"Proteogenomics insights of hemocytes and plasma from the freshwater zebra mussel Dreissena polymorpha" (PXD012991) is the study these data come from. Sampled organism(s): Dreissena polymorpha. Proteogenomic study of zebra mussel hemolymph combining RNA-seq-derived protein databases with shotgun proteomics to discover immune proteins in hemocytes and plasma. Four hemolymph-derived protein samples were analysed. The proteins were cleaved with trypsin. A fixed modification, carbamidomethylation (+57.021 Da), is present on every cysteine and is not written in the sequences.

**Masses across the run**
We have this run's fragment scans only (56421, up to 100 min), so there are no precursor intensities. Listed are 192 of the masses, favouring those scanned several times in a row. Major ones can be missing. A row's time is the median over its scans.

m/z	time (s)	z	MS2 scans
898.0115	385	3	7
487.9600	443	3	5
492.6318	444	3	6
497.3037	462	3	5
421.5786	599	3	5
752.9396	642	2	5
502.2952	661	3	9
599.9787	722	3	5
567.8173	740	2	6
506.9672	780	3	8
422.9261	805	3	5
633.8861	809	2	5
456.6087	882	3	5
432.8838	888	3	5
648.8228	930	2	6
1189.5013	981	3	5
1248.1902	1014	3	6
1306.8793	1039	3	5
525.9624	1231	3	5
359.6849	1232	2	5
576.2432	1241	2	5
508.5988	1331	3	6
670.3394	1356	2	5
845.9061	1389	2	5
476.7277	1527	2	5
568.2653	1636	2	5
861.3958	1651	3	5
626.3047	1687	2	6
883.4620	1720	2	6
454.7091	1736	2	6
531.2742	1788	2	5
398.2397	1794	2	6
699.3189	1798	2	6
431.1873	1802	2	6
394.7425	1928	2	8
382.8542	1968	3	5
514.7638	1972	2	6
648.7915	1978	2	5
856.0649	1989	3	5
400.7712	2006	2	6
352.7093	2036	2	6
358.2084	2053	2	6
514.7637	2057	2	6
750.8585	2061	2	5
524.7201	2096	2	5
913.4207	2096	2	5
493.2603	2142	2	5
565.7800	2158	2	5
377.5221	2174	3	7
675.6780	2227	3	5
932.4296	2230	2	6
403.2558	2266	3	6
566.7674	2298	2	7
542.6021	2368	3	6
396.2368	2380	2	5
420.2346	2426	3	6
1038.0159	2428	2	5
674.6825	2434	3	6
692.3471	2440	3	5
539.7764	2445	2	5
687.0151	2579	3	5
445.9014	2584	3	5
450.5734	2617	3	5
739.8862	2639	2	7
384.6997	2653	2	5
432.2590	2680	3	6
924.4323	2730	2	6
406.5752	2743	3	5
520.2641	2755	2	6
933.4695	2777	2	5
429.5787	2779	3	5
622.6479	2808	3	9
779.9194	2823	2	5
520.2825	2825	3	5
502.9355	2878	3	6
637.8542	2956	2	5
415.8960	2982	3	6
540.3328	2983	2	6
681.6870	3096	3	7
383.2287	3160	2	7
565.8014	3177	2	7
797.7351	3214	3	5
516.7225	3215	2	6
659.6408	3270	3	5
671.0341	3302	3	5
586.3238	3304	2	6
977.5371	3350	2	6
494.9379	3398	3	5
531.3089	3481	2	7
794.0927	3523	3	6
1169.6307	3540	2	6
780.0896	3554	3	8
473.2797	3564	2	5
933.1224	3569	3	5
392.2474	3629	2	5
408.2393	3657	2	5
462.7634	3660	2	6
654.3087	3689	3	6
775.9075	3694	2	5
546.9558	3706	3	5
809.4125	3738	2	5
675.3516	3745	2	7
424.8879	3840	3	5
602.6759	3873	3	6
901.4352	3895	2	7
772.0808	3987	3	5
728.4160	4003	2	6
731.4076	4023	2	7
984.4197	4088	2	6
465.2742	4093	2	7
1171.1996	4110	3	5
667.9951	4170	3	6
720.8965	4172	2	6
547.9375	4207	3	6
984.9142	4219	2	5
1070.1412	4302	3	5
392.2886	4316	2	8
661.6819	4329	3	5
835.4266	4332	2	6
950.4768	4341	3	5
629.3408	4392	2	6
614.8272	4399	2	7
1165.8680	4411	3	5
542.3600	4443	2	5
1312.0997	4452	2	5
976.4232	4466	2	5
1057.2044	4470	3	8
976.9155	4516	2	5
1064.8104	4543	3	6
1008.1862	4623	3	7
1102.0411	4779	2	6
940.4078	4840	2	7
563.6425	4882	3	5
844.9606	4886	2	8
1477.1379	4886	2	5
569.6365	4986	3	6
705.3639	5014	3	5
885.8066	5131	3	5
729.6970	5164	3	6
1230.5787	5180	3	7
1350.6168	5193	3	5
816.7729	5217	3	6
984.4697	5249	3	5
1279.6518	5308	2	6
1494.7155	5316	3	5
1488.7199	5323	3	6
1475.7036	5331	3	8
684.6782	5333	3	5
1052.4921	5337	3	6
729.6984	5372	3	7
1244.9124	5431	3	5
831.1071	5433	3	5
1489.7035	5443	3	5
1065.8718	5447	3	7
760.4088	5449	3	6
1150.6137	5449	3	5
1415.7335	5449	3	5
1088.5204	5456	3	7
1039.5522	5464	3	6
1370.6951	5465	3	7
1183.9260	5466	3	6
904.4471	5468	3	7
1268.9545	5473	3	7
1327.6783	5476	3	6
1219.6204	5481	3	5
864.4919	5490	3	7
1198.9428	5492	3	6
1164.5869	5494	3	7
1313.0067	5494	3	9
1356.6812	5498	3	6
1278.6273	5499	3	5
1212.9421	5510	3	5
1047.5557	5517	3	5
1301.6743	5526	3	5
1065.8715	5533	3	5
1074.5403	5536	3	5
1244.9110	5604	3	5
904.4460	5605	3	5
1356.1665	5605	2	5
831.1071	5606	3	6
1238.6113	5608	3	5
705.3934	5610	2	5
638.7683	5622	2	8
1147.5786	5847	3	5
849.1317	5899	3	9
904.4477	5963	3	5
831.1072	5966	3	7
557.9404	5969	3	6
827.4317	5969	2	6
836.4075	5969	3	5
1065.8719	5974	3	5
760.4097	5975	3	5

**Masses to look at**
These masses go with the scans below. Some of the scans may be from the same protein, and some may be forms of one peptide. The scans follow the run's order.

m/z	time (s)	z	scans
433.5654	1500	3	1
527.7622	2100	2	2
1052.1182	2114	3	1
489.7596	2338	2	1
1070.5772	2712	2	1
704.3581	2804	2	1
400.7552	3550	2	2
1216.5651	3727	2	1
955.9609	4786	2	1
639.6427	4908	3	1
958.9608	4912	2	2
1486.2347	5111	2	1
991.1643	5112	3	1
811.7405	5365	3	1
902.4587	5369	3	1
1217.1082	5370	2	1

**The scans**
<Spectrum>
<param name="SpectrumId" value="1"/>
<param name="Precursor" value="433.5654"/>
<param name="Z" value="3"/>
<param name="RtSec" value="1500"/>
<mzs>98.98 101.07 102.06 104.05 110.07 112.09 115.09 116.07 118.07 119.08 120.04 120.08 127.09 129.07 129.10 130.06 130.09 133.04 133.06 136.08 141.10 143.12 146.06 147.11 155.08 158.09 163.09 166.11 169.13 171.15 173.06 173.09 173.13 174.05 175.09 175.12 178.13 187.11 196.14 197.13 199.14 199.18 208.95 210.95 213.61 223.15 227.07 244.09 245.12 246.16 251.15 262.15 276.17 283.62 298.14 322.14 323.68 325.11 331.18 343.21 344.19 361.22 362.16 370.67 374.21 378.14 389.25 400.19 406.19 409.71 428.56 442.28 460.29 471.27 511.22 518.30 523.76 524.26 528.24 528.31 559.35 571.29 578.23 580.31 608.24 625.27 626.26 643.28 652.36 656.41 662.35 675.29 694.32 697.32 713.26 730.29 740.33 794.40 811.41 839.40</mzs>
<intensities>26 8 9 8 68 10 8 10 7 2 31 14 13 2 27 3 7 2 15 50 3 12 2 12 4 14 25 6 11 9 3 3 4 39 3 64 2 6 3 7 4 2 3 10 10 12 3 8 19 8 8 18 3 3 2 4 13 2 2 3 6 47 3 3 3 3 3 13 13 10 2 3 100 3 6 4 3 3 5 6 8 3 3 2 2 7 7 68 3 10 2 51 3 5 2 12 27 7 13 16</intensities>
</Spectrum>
Potential peptides:
* DQARGDPVVVSR, 99%
From: Transglutaminase-like domain-containing protein (DPMN_169876, A0A9D4DXB5)
Fragment annotation:
immonium Q: 101.07
immonium R-NH3: 112.09
y1-NH3: 158.09
y1: 175.12
b2-NH3: 227.07
b2: 244.09
y2-NH3: 245.12
y2: 262.15
b6++: 322.14
y3-H2O: 343.21
y3-NH3: 344.19
y3: 361.22
b7-NH3++: 362.16
b7++: 370.67
int. ARGD: 400.19
y4-H2O: 442.28
y4: 460.29
b5-NH3: 511.22
y10++: 528.31
y5: 559.35
b6-H2O: 625.27
b6: 643.28
y6: 656.41
b7: 740.33
a8: 811.41
b8: 839.40

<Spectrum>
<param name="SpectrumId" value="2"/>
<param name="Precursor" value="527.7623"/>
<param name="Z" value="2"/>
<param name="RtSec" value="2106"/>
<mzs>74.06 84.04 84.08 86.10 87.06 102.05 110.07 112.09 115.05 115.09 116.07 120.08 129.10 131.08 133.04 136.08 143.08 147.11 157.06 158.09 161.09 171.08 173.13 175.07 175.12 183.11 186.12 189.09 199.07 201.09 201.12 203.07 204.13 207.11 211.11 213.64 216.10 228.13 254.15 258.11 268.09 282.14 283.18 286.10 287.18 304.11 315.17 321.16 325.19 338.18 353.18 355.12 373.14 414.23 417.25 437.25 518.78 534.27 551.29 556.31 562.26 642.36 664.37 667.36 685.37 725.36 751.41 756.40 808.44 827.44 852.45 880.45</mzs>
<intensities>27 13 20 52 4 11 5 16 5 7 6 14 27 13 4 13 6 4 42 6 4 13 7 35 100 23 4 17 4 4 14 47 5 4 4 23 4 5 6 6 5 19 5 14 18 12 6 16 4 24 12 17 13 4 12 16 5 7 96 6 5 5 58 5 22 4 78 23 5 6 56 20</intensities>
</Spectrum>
Potential peptides:
* SDTSINVYR, 99%
From: Transglutaminase-like domain-containing protein (DPMN_169876, A0A9D4DXB5)
Fragment annotation:
immonium T: 74.06
immonium L/I: 86.10
immonium N: 87.06
immonium R-NH3: 112.09
immonium Y: 136.08
y1-NH3: 158.09
int. TS-CO: 161.09
int. TS-H2O: 171.08
int. SI-CO: 173.13
a2: 175.07
y1: 175.12
int. SI-H2O: 183.11
int. TS: 189.09
int. SI: 201.12
b2: 203.07
int. IN: 228.13
b3-H2O: 286.10
b3: 304.11
int. SIN: 315.17
y2-NH3: 321.16
y2: 338.18
b4-H2O: 373.14
y3: 437.25
y4-NH3: 534.27
y4: 551.29
y5: 664.37
y6: 751.41
y7: 852.45

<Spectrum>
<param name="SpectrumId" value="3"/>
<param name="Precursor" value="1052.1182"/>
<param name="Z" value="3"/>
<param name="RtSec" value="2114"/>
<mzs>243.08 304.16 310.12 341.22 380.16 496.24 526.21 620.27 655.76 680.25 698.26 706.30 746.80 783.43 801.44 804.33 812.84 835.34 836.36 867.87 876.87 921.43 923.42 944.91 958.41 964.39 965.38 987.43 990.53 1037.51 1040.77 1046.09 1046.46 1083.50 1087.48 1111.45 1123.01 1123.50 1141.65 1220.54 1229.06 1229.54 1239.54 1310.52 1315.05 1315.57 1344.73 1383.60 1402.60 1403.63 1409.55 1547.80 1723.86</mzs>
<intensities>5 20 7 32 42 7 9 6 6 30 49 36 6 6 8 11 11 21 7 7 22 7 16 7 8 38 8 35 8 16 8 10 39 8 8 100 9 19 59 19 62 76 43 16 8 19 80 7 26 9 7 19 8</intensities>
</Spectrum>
Potential peptides:
* EMQHGDPDREDVTNQYKFEEGSEEER, 99%
From: a variant or close relative of Transglutaminase-like domain-containing protein (DPMN_169876, A0A9D4DXB5)
Fragment annotation:
b2-H2O: 243.08
y2: 304.16
int. HGD: 310.12
b4: 526.21
y10++: 620.27
b11++: 655.76
b6-H2O: 680.25
b6: 698.26
y6: 706.30
b13-H2O++: 746.80
b14-NH3++: 804.33
b14++: 812.84
y7: 835.34
b15-H2O++: 867.87
b15++: 876.87
b16++: 958.41
y8: 964.39
precursor-NH3+++: 1046.46
b18-NH3++: 1087.48
y9: 1111.45
y18++: 1123.01
y18++ isotope: 1123.50
y20-NH3++: 1220.54
y20++: 1229.06
y10: 1239.54
b11: 1310.52
y22++: 1315.05
y23++: 1383.60
y11: 1402.60
b12: 1409.55

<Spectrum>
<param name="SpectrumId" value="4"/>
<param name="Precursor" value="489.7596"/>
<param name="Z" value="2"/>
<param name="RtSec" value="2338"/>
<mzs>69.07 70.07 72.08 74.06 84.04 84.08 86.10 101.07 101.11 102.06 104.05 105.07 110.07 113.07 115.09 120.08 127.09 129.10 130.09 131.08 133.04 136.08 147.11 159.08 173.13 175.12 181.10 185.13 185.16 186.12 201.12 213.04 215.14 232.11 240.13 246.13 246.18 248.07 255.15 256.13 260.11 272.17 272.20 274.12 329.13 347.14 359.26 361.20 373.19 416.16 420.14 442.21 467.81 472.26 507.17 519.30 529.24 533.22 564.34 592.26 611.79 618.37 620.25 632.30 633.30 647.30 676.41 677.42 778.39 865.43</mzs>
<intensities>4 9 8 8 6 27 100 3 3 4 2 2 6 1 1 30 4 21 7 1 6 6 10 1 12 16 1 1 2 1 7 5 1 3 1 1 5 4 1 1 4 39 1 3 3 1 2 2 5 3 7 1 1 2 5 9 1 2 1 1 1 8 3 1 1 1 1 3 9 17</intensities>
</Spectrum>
Potential peptides:
* ISCVCIVK, 99%
From: a variant or close relative of Transglutaminase-like domain-containing protein (DPMN_169876, A0A9D4DXB5)
Fragment annotation:
immonium V: 72.08
immonium K-NH3: 84.08
immonium L/I: 86.10
immonium K: 101.11
y1-H2O: 129.10
y1-NH3: 130.09
immonium C(cam): 133.04
y1: 147.11
a2: 173.13
b2: 201.12
int. CV-CO: 232.11
int. CI-CO: 246.13
y2: 246.18
int. SC: 248.07
int. CV: 260.11
int. CI: 274.12
int. SCV-H2O: 329.13
int. SCV: 347.14
y3: 359.26
int. VCI: 373.19
int. CVC: 420.14
b4-H2O: 442.21
int. VCIV: 472.26
int. SCVC: 507.17
y4: 519.30
int. CVCI: 533.22
a5: 592.26
y5: 618.37
b5: 620.25
y6: 778.39
y7: 865.43

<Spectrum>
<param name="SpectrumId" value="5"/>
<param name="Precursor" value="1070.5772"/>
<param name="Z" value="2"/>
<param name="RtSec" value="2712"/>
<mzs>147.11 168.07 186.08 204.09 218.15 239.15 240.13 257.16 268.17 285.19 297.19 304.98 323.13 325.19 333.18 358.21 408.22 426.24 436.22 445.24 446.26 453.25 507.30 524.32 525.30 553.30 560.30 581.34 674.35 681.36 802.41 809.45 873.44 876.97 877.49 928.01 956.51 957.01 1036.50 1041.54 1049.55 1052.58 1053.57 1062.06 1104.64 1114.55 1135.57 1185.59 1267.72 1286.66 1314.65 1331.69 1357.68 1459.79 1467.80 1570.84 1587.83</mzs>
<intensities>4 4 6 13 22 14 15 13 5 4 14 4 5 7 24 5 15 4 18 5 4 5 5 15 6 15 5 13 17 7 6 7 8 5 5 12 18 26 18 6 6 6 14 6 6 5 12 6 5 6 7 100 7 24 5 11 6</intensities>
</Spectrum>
Potential peptides:
* VEGPGIQKPVVYAQNNIDAK, 99%
From: a variant or close relative of Transglutaminase-like domain-containing protein (DPMN_169876, A0A9D4DXB5)
Fragment annotation:
y1: 147.11
y2: 218.15
int. QK: 257.16
int. PGI: 268.17
int. GPGI: 325.19
y3: 333.18
y4: 446.26
int. PGIQK: 524.32
a6: 525.30
b6: 553.30
y5: 560.30
y6: 674.35
b7: 681.36
y7: 802.41
b8: 809.45
y8: 873.44
y17++: 928.01
y18++: 956.51
y18++ isotope: 957.01
y9: 1036.50
precursor-NH3++: 1062.06
b11: 1104.64
y10: 1135.57
b12: 1267.72
y12-NH3: 1314.65
y12: 1331.69
y13: 1459.79
y14-NH3: 1570.84
y14: 1587.83

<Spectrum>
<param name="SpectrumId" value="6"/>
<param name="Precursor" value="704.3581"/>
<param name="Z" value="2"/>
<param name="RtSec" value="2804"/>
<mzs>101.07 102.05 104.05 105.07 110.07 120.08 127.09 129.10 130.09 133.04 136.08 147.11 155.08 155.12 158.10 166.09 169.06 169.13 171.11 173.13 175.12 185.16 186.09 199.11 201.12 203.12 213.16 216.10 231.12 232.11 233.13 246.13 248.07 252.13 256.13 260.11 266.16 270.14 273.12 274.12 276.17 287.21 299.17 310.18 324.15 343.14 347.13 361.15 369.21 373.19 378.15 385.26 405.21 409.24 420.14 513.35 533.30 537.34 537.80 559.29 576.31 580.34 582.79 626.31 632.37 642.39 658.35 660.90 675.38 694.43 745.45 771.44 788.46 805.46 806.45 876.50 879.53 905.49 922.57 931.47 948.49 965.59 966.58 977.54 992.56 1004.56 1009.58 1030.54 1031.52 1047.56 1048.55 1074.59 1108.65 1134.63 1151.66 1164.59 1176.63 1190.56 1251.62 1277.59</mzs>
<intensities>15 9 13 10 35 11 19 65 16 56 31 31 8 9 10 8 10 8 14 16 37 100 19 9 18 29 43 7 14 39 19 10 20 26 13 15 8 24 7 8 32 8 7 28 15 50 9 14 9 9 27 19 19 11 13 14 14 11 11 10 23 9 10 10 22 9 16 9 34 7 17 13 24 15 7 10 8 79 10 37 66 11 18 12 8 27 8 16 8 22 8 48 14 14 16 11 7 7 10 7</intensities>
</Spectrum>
Potential peptides: not identified

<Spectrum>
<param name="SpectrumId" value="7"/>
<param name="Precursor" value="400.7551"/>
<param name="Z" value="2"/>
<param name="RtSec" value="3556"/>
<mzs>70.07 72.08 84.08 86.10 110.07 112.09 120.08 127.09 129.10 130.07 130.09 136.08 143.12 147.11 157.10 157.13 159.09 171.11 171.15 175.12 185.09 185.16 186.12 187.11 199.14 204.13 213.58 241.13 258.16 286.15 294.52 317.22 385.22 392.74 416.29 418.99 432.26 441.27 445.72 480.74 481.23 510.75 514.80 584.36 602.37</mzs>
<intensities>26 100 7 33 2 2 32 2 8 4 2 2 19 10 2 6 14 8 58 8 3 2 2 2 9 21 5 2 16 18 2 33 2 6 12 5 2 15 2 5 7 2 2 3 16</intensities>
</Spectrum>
Potential peptides:
* VVWVLGK, 99%
From: Transglutaminase-like domain-containing protein (DPMN_169876, A0A9D4DXB5)
Fragment annotation:
immonium V: 72.08
immonium K-NH3: 84.08
immonium L/I: 86.10
y1-H2O: 129.10
y1-NH3: 130.09
int. LG-CO: 143.12
y1: 147.11
immonium W: 159.09
int. LG: 171.11
a2: 171.15
y2-H2O: 186.12
y2-NH3: 187.11
b2: 199.14
y2: 204.13
int. VW-CO: 258.16
int. VW: 286.15
y3: 317.22
b3: 385.22
y4: 416.29
y5: 602.37

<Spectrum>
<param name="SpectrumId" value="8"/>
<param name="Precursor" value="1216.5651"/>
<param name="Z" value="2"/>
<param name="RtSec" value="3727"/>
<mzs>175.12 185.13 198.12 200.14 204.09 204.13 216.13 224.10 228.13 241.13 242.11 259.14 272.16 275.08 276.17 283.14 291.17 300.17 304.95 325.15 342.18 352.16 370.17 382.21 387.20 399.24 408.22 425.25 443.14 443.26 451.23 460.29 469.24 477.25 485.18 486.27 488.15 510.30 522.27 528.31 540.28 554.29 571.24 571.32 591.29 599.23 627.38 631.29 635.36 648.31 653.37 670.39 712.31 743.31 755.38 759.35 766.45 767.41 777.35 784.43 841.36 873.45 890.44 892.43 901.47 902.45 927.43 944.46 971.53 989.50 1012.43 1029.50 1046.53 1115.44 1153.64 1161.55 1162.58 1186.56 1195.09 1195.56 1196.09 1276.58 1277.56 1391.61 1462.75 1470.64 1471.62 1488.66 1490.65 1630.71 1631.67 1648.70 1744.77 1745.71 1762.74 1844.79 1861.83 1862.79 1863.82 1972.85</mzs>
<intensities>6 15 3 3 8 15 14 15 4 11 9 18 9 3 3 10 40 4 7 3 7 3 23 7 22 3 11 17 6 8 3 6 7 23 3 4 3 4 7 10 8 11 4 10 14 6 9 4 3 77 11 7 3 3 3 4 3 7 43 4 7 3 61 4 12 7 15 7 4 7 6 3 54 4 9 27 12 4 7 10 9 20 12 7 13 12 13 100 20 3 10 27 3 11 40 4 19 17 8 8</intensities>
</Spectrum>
Potential peptides:
* AISK(+43.01)QVNCPDDDGVLEGNWSGK, 90%
From: Transglutaminase-like domain-containing protein (DPMN_169876, A0A9D4DXB5)
Fragment annotation:
b2: 185.13
int. QV-CO: 200.14
y2: 204.13
int. QV: 228.13
int. SK(+43.01)-H2O: 241.13
int. SK(+43.01): 259.14
b3: 272.16
int. NC: 275.08
y3: 291.17
int. K(+43.01)Q: 300.17
int. QVN: 342.18
int. SK(+43.01)Q: 387.20
int. K(+43.01)QV: 399.24
b4-H2O: 425.25
int. PDDD: 443.14
b4: 443.26
y4: 477.25
int. SK(+43.01)QV: 486.27
int. CPDD: 488.15
b5-NH3: 554.29
b5: 571.32
y5: 591.29
int. PDDDGV: 599.23
y6-NH3: 631.29
y6: 648.31
b6-NH3: 653.37
b6: 670.39
y7-H2O: 759.35
b7-NH3: 767.41
y7: 777.35
b7: 784.43
y8: 890.44
b8-NH3: 927.43
b8: 944.46
y9: 989.50
y10-NH3: 1029.50
y10: 1046.53
y11: 1161.55
y12: 1276.58
y13: 1391.61
y14-H2O: 1470.64
y14-NH3: 1471.62
y14: 1488.66
y15-H2O: 1630.71
y15-NH3: 1631.67
y15: 1648.70
y16-NH3: 1745.71
y16: 1762.74
y17-NH3: 1844.79
y17: 1861.83
y18-NH3: 1972.85

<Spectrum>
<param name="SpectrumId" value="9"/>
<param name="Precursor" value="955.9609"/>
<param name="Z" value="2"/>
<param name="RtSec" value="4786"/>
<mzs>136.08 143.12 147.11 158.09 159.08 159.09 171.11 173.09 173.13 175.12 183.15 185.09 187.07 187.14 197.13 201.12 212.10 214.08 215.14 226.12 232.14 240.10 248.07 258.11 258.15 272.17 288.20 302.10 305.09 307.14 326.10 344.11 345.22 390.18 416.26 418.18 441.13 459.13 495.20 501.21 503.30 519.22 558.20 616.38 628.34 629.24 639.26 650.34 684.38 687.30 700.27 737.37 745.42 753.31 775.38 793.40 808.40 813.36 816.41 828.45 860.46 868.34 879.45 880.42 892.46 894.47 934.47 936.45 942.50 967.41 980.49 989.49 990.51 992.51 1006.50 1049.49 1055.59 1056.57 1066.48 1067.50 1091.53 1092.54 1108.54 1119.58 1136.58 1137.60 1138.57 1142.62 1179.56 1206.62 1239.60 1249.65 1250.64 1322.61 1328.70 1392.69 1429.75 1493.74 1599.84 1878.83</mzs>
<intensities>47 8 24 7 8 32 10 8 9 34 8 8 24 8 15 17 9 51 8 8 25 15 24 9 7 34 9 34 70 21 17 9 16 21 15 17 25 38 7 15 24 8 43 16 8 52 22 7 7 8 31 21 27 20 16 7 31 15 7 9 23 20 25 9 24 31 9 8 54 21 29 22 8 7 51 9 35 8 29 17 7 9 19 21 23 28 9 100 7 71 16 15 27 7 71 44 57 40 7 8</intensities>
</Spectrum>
Potential peptides:
* SCGLTWSINM(+15.99)ELSALGR, 99%
From: Transglutaminase-like domain-containing protein (DPMN_169876, A0A9D4DXB5)
Fragment annotation:
y1-NH3: 158.09
immonium W: 159.09
y1: 175.12
y2: 232.14
b2: 248.07
b3: 305.09
y3: 345.22
a4: 390.18
y4: 416.26
b4: 418.18
b5-H2O: 501.21
y5: 503.30
b5: 519.22
y6: 616.38
b6-H2O: 687.30
y7: 745.42
y8: 892.46
y9-CH4SO: 942.50
y9: 1006.50
y10-CH4SO: 1055.59
y10: 1119.58
y11-CH4SO: 1142.62
y11: 1206.62
y12-CH4SO: 1328.70
y12: 1392.69
y13-CH4SO: 1429.75
y13: 1493.74
Another precursor seems to contribute: EKLCYVALDFEQEMQTAASSSSLEK/3 at m/z 955.45, with y1 147.11, b2 258.15, y7 737.37, b6 793.40, y9 879.45, y10 980.49, b9 1092.54, y11 1108.54, y12 1239.60

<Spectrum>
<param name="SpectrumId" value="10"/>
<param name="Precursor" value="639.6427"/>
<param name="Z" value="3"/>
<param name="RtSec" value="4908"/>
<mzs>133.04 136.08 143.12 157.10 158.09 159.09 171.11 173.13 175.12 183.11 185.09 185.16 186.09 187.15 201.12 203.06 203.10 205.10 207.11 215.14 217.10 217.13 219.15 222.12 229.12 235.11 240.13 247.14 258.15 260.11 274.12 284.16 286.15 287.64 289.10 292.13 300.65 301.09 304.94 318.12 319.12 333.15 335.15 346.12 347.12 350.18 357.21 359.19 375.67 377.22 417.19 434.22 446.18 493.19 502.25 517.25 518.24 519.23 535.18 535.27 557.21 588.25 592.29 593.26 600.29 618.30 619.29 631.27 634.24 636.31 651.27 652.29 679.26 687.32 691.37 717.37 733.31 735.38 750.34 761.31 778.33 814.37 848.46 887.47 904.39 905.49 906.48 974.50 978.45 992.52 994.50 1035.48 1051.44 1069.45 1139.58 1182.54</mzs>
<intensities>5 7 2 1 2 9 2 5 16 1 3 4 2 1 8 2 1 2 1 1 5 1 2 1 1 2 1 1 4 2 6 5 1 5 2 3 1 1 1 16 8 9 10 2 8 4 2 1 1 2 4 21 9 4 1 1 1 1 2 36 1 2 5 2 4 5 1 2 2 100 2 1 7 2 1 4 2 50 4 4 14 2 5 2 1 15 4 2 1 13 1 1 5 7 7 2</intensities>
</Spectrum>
Potential peptides:
* FGQCWVFSGLVTTVCR, 99%
From: Transglutaminase-like domain-containing protein (DPMN_169876, A0A9D4DXB5)
Fragment annotation:
immonium C(cam): 133.04
int. GL-CO: 143.12
y1-NH3: 158.09
immonium W: 159.09
int. GL: 171.11
int. VT-CO: 173.13
y1: 175.12
int. VT-H2O: 183.11
int. TT-H2O: 185.09
int. VT: 201.12
int. TT: 203.10
b2: 205.10
int. FS-CO: 207.11
int. FS-H2O: 217.10
int. VF-CO: 219.15
int. FS: 235.11
int. SGL-H2O: 240.13
int. VF: 247.14
int. SGL: 258.15
int. VC: 260.11
int. FSG-H2O: 274.12
int. QC: 289.10
int. FSG: 292.13
y2-NH3: 318.12
int. CW-CO: 319.12
b3: 333.15
y2: 335.15
int. GQC: 346.12
int. CW: 347.12
int. SGLV: 357.21
y6-H2O++: 359.19
y3-NH3: 417.19
y3: 434.22
int. CWV: 446.18
b4: 493.19
y4-H2O: 517.25
y4-NH3: 518.24
y4: 535.27
y5-H2O: 618.30
y5-NH3: 619.29
y5: 636.31
a5: 651.27
b5: 679.26
y6-H2O: 717.37
y6: 735.38
a6: 750.34
b6-NH3: 761.31
b6: 778.33
y7: 848.46
y8-H2O: 887.47
y8: 905.49
y9-H2O: 974.50
y9: 992.52
b9-H2O: 1051.44
b9: 1069.45
y10: 1139.58
b10: 1182.54

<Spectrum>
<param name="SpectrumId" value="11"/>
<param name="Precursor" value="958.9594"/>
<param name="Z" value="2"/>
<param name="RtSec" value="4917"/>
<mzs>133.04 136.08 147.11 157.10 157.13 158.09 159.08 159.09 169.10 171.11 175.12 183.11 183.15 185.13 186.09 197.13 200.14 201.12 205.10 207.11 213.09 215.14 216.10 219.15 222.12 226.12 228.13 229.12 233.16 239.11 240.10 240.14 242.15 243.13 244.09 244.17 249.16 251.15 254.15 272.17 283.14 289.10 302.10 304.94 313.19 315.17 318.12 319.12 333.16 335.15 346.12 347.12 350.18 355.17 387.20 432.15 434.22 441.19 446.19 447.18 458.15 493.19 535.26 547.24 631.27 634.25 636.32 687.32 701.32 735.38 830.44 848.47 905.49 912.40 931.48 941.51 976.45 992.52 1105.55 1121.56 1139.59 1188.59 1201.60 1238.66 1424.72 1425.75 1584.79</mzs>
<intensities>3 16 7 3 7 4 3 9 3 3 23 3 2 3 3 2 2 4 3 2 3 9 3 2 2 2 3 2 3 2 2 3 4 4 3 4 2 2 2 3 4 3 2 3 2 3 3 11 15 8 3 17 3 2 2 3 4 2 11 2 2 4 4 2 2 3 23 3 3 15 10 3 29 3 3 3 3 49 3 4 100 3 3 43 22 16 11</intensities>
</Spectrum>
The same neutral mass as scan 10, in a different charge state and at about the same time. Shared peaks include that scan's y3, y4, y5, y6, y7, y8, y9 and y10.
Potential peptides:
* FGQCWVFSGLVTTVCR, 99%
From: Transglutaminase-like domain-containing protein (DPMN_169876, A0A9D4DXB5)
Fragment annotation:
immonium C(cam): 133.04
y1-NH3: 158.09
immonium W: 159.09
int. GL: 171.11
y1: 175.12
int. VT-H2O: 183.11
int. GQ: 186.09
int. VT: 201.12
b2: 205.10
int. QC: 289.10
y2-NH3: 318.12
int. CW-CO: 319.12
b3: 333.16
y2: 335.15
int. GQC: 346.12
int. CW: 347.12
y3: 434.22
int. CWV: 446.19
b4: 493.19
y4: 535.26
y5: 636.32
y6: 735.38
y7: 848.47
y8: 905.49
y9: 992.52
y10: 1139.59
y11: 1238.66
y12: 1424.72
y13: 1584.79

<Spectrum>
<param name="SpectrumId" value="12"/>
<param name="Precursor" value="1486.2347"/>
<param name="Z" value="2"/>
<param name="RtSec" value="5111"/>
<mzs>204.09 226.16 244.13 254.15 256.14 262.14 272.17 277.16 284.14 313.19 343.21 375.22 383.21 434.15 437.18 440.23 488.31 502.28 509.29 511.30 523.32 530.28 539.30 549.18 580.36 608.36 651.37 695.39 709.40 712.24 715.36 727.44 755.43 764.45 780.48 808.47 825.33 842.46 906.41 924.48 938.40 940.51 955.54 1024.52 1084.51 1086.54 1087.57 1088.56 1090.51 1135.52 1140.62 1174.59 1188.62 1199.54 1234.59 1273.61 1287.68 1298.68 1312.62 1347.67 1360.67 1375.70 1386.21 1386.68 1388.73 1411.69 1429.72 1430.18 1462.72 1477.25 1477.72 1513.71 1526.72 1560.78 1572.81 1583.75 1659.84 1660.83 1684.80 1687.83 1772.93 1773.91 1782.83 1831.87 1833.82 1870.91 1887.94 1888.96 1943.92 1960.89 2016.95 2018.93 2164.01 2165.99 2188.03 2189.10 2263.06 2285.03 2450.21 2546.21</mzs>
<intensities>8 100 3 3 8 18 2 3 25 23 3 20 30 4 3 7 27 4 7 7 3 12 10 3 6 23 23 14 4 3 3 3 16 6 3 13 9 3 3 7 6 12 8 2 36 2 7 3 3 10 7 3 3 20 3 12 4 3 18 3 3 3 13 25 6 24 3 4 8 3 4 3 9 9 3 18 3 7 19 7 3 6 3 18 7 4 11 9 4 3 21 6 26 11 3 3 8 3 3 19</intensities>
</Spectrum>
Potential peptides:
* ISPKPWVFGQFTGDVLDCCLYLLDK, 99%
From: Transglutaminase-like domain-containing protein (DPMN_169876, A0A9D4DXB5)
Fragment annotation:
int. PK: 226.16
y2-H2O: 244.13
int. PW-CO: 256.14
y2: 262.14
int. LY: 277.16
int. PW: 284.14
int. SPK: 313.19
y3: 375.22
int. PWV: 383.21
int. CCL: 434.15
int. CLY: 437.18
y4: 488.31
int. PKPW: 509.29
int. KPWV: 511.30
b5: 523.32
int. LDCC: 549.18
int. PKPWV: 608.36
y5: 651.37
b6: 709.40
int. PWVFGQ: 715.36
int. PKPWVF: 755.43
y6: 764.45
a7: 780.48
b7: 808.47
y7: 924.48
b8: 955.54
b18++: 1024.52
y8: 1084.51
b10: 1140.62
y9: 1199.54
y21++: 1273.61
b11: 1287.68
y10: 1312.62
b12: 1388.73
y11: 1411.69
y24++: 1429.72
precursor-H2O++: 1477.25
precursor-NH3++: 1477.72
y12: 1526.72
b14: 1560.78
y13: 1583.75
b15: 1659.84
y14: 1684.80
b16: 1772.93
y15: 1831.87
b17-NH3: 1870.91
b17: 1887.94
y17: 2016.95
y18: 2164.01
y19: 2263.06
y21: 2546.21

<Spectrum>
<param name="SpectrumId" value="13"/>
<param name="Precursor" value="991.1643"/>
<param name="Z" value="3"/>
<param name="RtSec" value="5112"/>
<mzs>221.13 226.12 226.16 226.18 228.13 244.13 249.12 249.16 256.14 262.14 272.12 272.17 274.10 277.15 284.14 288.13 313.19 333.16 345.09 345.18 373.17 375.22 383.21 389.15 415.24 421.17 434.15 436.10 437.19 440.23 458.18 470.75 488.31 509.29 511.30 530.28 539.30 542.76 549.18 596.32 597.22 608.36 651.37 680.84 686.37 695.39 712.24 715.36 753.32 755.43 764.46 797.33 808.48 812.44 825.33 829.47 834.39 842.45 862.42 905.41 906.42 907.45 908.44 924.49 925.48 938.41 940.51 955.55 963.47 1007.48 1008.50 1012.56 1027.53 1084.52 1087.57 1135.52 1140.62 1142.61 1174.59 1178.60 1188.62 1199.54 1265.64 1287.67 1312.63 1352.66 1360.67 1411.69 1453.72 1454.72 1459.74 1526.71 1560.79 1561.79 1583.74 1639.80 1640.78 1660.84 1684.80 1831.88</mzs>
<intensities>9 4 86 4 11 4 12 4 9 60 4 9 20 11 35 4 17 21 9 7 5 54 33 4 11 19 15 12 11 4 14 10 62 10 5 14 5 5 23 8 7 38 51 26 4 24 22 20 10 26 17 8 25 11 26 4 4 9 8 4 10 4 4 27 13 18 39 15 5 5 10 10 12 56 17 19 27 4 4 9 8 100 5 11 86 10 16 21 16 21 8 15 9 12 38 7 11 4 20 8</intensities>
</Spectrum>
Same neutral mass as scan 12, in a different charge state and at about the same time. Recurring here: scan 12's y8, y9, y10, y11, y12, y13, y14 and y15.
Potential peptides:
* ISPKPWVFGQFTGDVLDCCLYLLDK, 99%
From: Transglutaminase-like domain-containing protein (DPMN_169876, A0A9D4DXB5)
Fragment annotation:
int. FT-CO: 221.13
int. PK: 226.16
y2-H2O: 244.13
int. FT: 249.12
int. LY-CO: 249.16
int. PW-CO: 256.14
y2: 262.14
int. GDV: 272.12
int. LY: 277.15
int. PW: 284.14
int. SPK: 313.19
int. FGQ: 333.16
int. TGDV: 373.17
y3: 375.22
int. PWV: 383.21
int. CCL: 434.15
int. DCC: 436.10
int. CLY: 437.19
y4: 488.31
int. PKPW: 509.29
int. KPWV: 511.30
int. PWVF: 530.28
y8++: 542.76
int. LDCC: 549.18
int. CCLY: 597.22
int. PKPWV: 608.36
y5: 651.37
b12-NH3++: 686.37
int. PWVFGQ: 715.36
int. PKPWVF: 755.43
y6: 764.46
b7: 808.48
y14-NH3++: 834.39
y7-NH3: 907.45
y7: 924.49
b8: 955.55
b9: 1012.56
y8: 1084.52
b10: 1140.62
y9: 1199.54
b11: 1287.67
y10: 1312.63
y11: 1411.69
y12: 1526.71
b14: 1560.79
b14 isotope: 1561.79
y13: 1583.74
y14: 1684.80
y15: 1831.88

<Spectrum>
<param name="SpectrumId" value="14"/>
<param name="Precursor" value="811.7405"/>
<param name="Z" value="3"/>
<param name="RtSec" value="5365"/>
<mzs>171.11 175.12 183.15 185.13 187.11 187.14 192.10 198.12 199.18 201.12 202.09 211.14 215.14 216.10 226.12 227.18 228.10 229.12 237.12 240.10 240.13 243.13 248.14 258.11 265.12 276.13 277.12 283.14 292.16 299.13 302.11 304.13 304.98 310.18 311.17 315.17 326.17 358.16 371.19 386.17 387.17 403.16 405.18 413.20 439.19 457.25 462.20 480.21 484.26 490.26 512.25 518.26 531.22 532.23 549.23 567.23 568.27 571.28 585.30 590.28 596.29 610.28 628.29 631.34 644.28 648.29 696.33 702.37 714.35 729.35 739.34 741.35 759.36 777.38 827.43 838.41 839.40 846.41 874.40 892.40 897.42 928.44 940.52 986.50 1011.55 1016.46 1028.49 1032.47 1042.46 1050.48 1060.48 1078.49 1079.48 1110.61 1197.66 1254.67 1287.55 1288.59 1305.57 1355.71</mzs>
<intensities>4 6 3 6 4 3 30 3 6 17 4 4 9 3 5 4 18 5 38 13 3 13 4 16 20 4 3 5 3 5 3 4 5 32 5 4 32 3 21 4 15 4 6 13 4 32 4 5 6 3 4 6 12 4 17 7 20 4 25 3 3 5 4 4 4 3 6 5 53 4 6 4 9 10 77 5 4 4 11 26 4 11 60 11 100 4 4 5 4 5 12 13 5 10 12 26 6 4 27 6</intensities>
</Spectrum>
Potential peptides:
* YTGGTSPLDWTGSVAILEQFYK, 99%
From: Transglutaminase-like domain-containing protein (DPMN_169876, A0A9D4DXB5)
Fragment annotation:
int. VA: 171.11
int. PL-CO: 183.15
int. AI: 185.13
int. SV: 187.11
int. IL-CO: 199.18
int. LD-CO: 201.12
int. PL: 211.14
int. LE-CO: 215.14
int. TGG: 216.10
int. IL: 227.18
int. LD: 229.12
a2: 237.12
int. EQ-H2O: 240.10
int. LE: 243.13
int. QF-CO: 248.14
int. EQ: 258.11
b2: 265.12
int. QF: 276.13
y2-H2O: 292.16
int. DW: 302.11
b3-H2O: 304.13
y2: 310.18
int. GSVA: 315.17
int. PLD: 326.17
int. LEQ: 371.19
int. EQF-H2O: 387.17
int. DWT: 403.16
int. EQF: 405.18
int. SPLD: 413.20
y3: 457.25
b5-H2O: 462.20
b5: 480.21
int. PLDW: 512.25
int. LEQF: 518.26
b6-H2O: 549.23
b6: 567.23
y4-NH3: 568.27
y4: 585.30
y5-H2O: 696.33
y5: 714.35
b8-H2O: 759.36
b8: 777.38
y6: 827.43
b9-H2O: 874.40
b9: 892.40
y7: 940.52
y8: 1011.55
a10: 1050.48
b10-H2O: 1060.48
b10: 1078.49
y9: 1110.61
y10: 1197.66
y11: 1254.67
b13-H2O: 1305.57
y12: 1355.71

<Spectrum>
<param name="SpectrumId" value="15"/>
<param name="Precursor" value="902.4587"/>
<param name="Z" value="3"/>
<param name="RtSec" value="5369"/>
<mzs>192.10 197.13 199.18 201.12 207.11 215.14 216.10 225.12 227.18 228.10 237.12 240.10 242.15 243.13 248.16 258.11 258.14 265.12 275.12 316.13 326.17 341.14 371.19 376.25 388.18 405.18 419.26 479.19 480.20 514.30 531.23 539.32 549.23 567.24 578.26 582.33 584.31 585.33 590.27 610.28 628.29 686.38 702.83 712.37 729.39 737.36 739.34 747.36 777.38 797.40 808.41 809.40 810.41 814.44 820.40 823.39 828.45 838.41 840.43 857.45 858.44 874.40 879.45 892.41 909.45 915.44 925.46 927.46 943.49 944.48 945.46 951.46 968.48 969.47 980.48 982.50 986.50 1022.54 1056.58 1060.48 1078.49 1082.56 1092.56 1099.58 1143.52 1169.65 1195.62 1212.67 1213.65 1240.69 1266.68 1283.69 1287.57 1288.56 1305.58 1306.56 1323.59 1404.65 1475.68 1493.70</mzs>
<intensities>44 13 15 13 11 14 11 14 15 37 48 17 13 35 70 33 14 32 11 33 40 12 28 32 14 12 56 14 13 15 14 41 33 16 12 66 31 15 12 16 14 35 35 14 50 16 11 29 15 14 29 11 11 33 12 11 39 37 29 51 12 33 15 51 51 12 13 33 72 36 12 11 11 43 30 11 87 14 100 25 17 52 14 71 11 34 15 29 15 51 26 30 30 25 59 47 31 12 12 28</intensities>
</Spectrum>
Against scan 14, the neutral mass is about 272.15 Da heavier. Shared peaks include scan 14's b2, b5, b6, b8, b9 and b10. Moved by the same mass: scan 14's y2 to 582.33 (y4 here), y3 to 729.39 (y5 here), y4 to 857.45 (y6 here), y5 to 986.50 (y7 here), y6 to 1099.58 (y8 here).
Potential peptides:
* YTGGTSPLDWTGSVAILEQFYK(+43.01)TK, 90%
From: Transglutaminase-like domain-containing protein (DPMN_169876, A0A9D4DXB5)
Fragment annotation:
int. IL-CO: 199.18
int. LE-CO: 215.14
int. TGG: 216.10
int. LE-H2O: 225.12
int. IL: 227.18
a2: 237.12
int. EQ-H2O: 240.10
int. LE: 243.13
y2: 248.16
int. EQ: 258.11
int. SVA: 258.14
b2: 265.12
int. PLD: 326.17
int. LEQ: 371.19
int. EQF: 405.18
y3: 419.26
b5: 480.20
b6-H2O: 549.23
b6: 567.24
y4: 582.33
y5-NH3: 712.37
y5: 729.39
b8: 777.38
y14++: 814.44
y6-NH3: 840.43
y6: 857.45
b9-H2O: 874.40
b9: 892.41
y7-H2O: 968.48
y7-NH3: 969.47
y7: 986.50
b10-H2O: 1060.48
b10: 1078.49
y8-NH3: 1082.56
y8: 1099.58
y9: 1212.67
y10-NH3: 1266.68
y10: 1283.69
b13-H2O: 1305.58
b13: 1323.59
b14-H2O: 1404.65
b15-H2O: 1475.68
b15: 1493.70

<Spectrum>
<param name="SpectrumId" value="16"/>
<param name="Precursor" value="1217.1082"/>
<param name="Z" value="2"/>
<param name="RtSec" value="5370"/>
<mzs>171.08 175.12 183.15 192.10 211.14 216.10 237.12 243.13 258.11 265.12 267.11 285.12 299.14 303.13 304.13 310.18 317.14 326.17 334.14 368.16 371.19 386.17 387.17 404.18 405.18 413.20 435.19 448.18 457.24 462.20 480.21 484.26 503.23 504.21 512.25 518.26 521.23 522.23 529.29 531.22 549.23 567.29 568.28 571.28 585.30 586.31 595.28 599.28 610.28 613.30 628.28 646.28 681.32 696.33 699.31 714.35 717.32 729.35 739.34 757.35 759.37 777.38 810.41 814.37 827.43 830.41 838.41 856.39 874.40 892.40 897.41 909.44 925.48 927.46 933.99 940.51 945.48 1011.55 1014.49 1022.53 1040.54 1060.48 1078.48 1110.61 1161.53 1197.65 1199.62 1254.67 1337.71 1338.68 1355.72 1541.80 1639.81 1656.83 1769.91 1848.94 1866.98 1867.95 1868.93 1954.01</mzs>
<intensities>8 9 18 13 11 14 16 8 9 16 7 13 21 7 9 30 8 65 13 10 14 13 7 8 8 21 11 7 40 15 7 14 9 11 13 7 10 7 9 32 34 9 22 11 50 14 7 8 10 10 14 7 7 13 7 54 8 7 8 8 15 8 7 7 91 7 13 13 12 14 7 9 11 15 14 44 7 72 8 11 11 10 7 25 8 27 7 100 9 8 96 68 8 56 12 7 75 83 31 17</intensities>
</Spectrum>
Same neutral mass as scan 14, at another charge and at about the same time. The peaks in common include scan 14's y5, y6, y7, y8, y9, y10, y11 and y12.
Potential peptides:
* YTGGTSPLDWTGSVAILEQFYK, 99%
From: Transglutaminase-like domain-containing protein (DPMN_169876, A0A9D4DXB5)
Fragment annotation:
int. PL-CO: 183.15
int. PL: 211.14
int. TGG: 216.10
a2: 237.12
int. LE: 243.13
int. EQ: 258.11
b2: 265.12
int. GGTS: 303.13
b3-H2O: 304.13
y2: 310.18
int. TGGT: 317.14
int. PLD: 326.17
int. LEQ: 371.19
int. EQF-H2O: 387.17
int. EQF: 405.18
int. SPLD: 413.20
y3: 457.24
b5-H2O: 462.20
b5: 480.21
int. PLDW: 512.25
int. LEQF: 518.26
b6-H2O: 549.23
y4-H2O: 567.29
y4: 585.30
int. PLDWT: 613.30
b7-H2O: 646.28
y5-H2O: 696.33
y5: 714.35
b8-H2O: 759.37
b8: 777.38
y6-NH3: 810.41
y6: 827.43
b9-H2O: 874.40
b9: 892.40
y16++: 933.99
y7: 940.51
y8: 1011.55
b10-H2O: 1060.48
b10: 1078.48
y9: 1110.61
b11-H2O: 1161.53
y10: 1197.65
y11: 1254.67
y12-H2O: 1337.71
y12-NH3: 1338.68
y12: 1355.72
y13: 1541.80
y14-NH3: 1639.81
y14: 1656.83
y15: 1769.91
y17: 1954.01

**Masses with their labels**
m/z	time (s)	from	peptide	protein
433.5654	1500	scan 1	DQARGDPVVVSR	Transglutaminase-like domain-containing protein (A0A9D4DXB5)
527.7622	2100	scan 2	SDTSINVYR	Transglutaminase-like domain-containing protein (A0A9D4DXB5)
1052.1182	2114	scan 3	EMQHGDPDREDVTNQYKFEEGSEEER	a variant or close relative of Transglutaminase-like domain-containing protein (A0A9D4DXB5)
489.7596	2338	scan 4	ISCVCIVK	a variant or close relative of Transglutaminase-like domain-containing protein (A0A9D4DXB5)
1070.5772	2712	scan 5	VEGPGIQKPVVYAQNNIDAK	a variant or close relative of Transglutaminase-like domain-containing protein (A0A9D4DXB5)
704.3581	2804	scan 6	unknown	-
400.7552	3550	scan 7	VVWVLGK	Transglutaminase-like domain-containing protein (A0A9D4DXB5)
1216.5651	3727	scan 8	AISK(+43.01)QVNCPDDDGVLEGNWSGK	Transglutaminase-like domain-containing protein (A0A9D4DXB5)
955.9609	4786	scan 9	SCGLTWSINM(+15.99)ELSALGR	Transglutaminase-like domain-containing protein (A0A9D4DXB5)
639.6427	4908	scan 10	FGQCWVFSGLVTTVCR	Transglutaminase-like domain-containing protein (A0A9D4DXB5)
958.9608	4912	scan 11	FGQCWVFSGLVTTVCR	Transglutaminase-like domain-containing protein (A0A9D4DXB5)
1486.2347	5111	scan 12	ISPKPWVFGQFTGDVLDCCLYLLDK	Transglutaminase-like domain-containing protein (A0A9D4DXB5)
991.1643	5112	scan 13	ISPKPWVFGQFTGDVLDCCLYLLDK	Transglutaminase-like domain-containing protein (A0A9D4DXB5)
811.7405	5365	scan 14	YTGGTSPLDWTGSVAILEQFYK	Transglutaminase-like domain-containing protein (A0A9D4DXB5)
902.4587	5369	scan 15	YTGGTSPLDWTGSVAILEQFYK(+43.01)TK	Transglutaminase-like domain-containing protein (A0A9D4DXB5)
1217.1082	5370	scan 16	YTGGTSPLDWTGSVAILEQFYK	Transglutaminase-like domain-containing protein (A0A9D4DXB5)

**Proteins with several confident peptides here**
- Scans 1, 2, 3, 4, 5, 7, 8, 9, 10, 11, 12, 13, 14, 15 and 16: 12 peptides of Transglutaminase-like domain-containing protein (DPMN_169876, A0A9D4DXB5) or of its close relatives.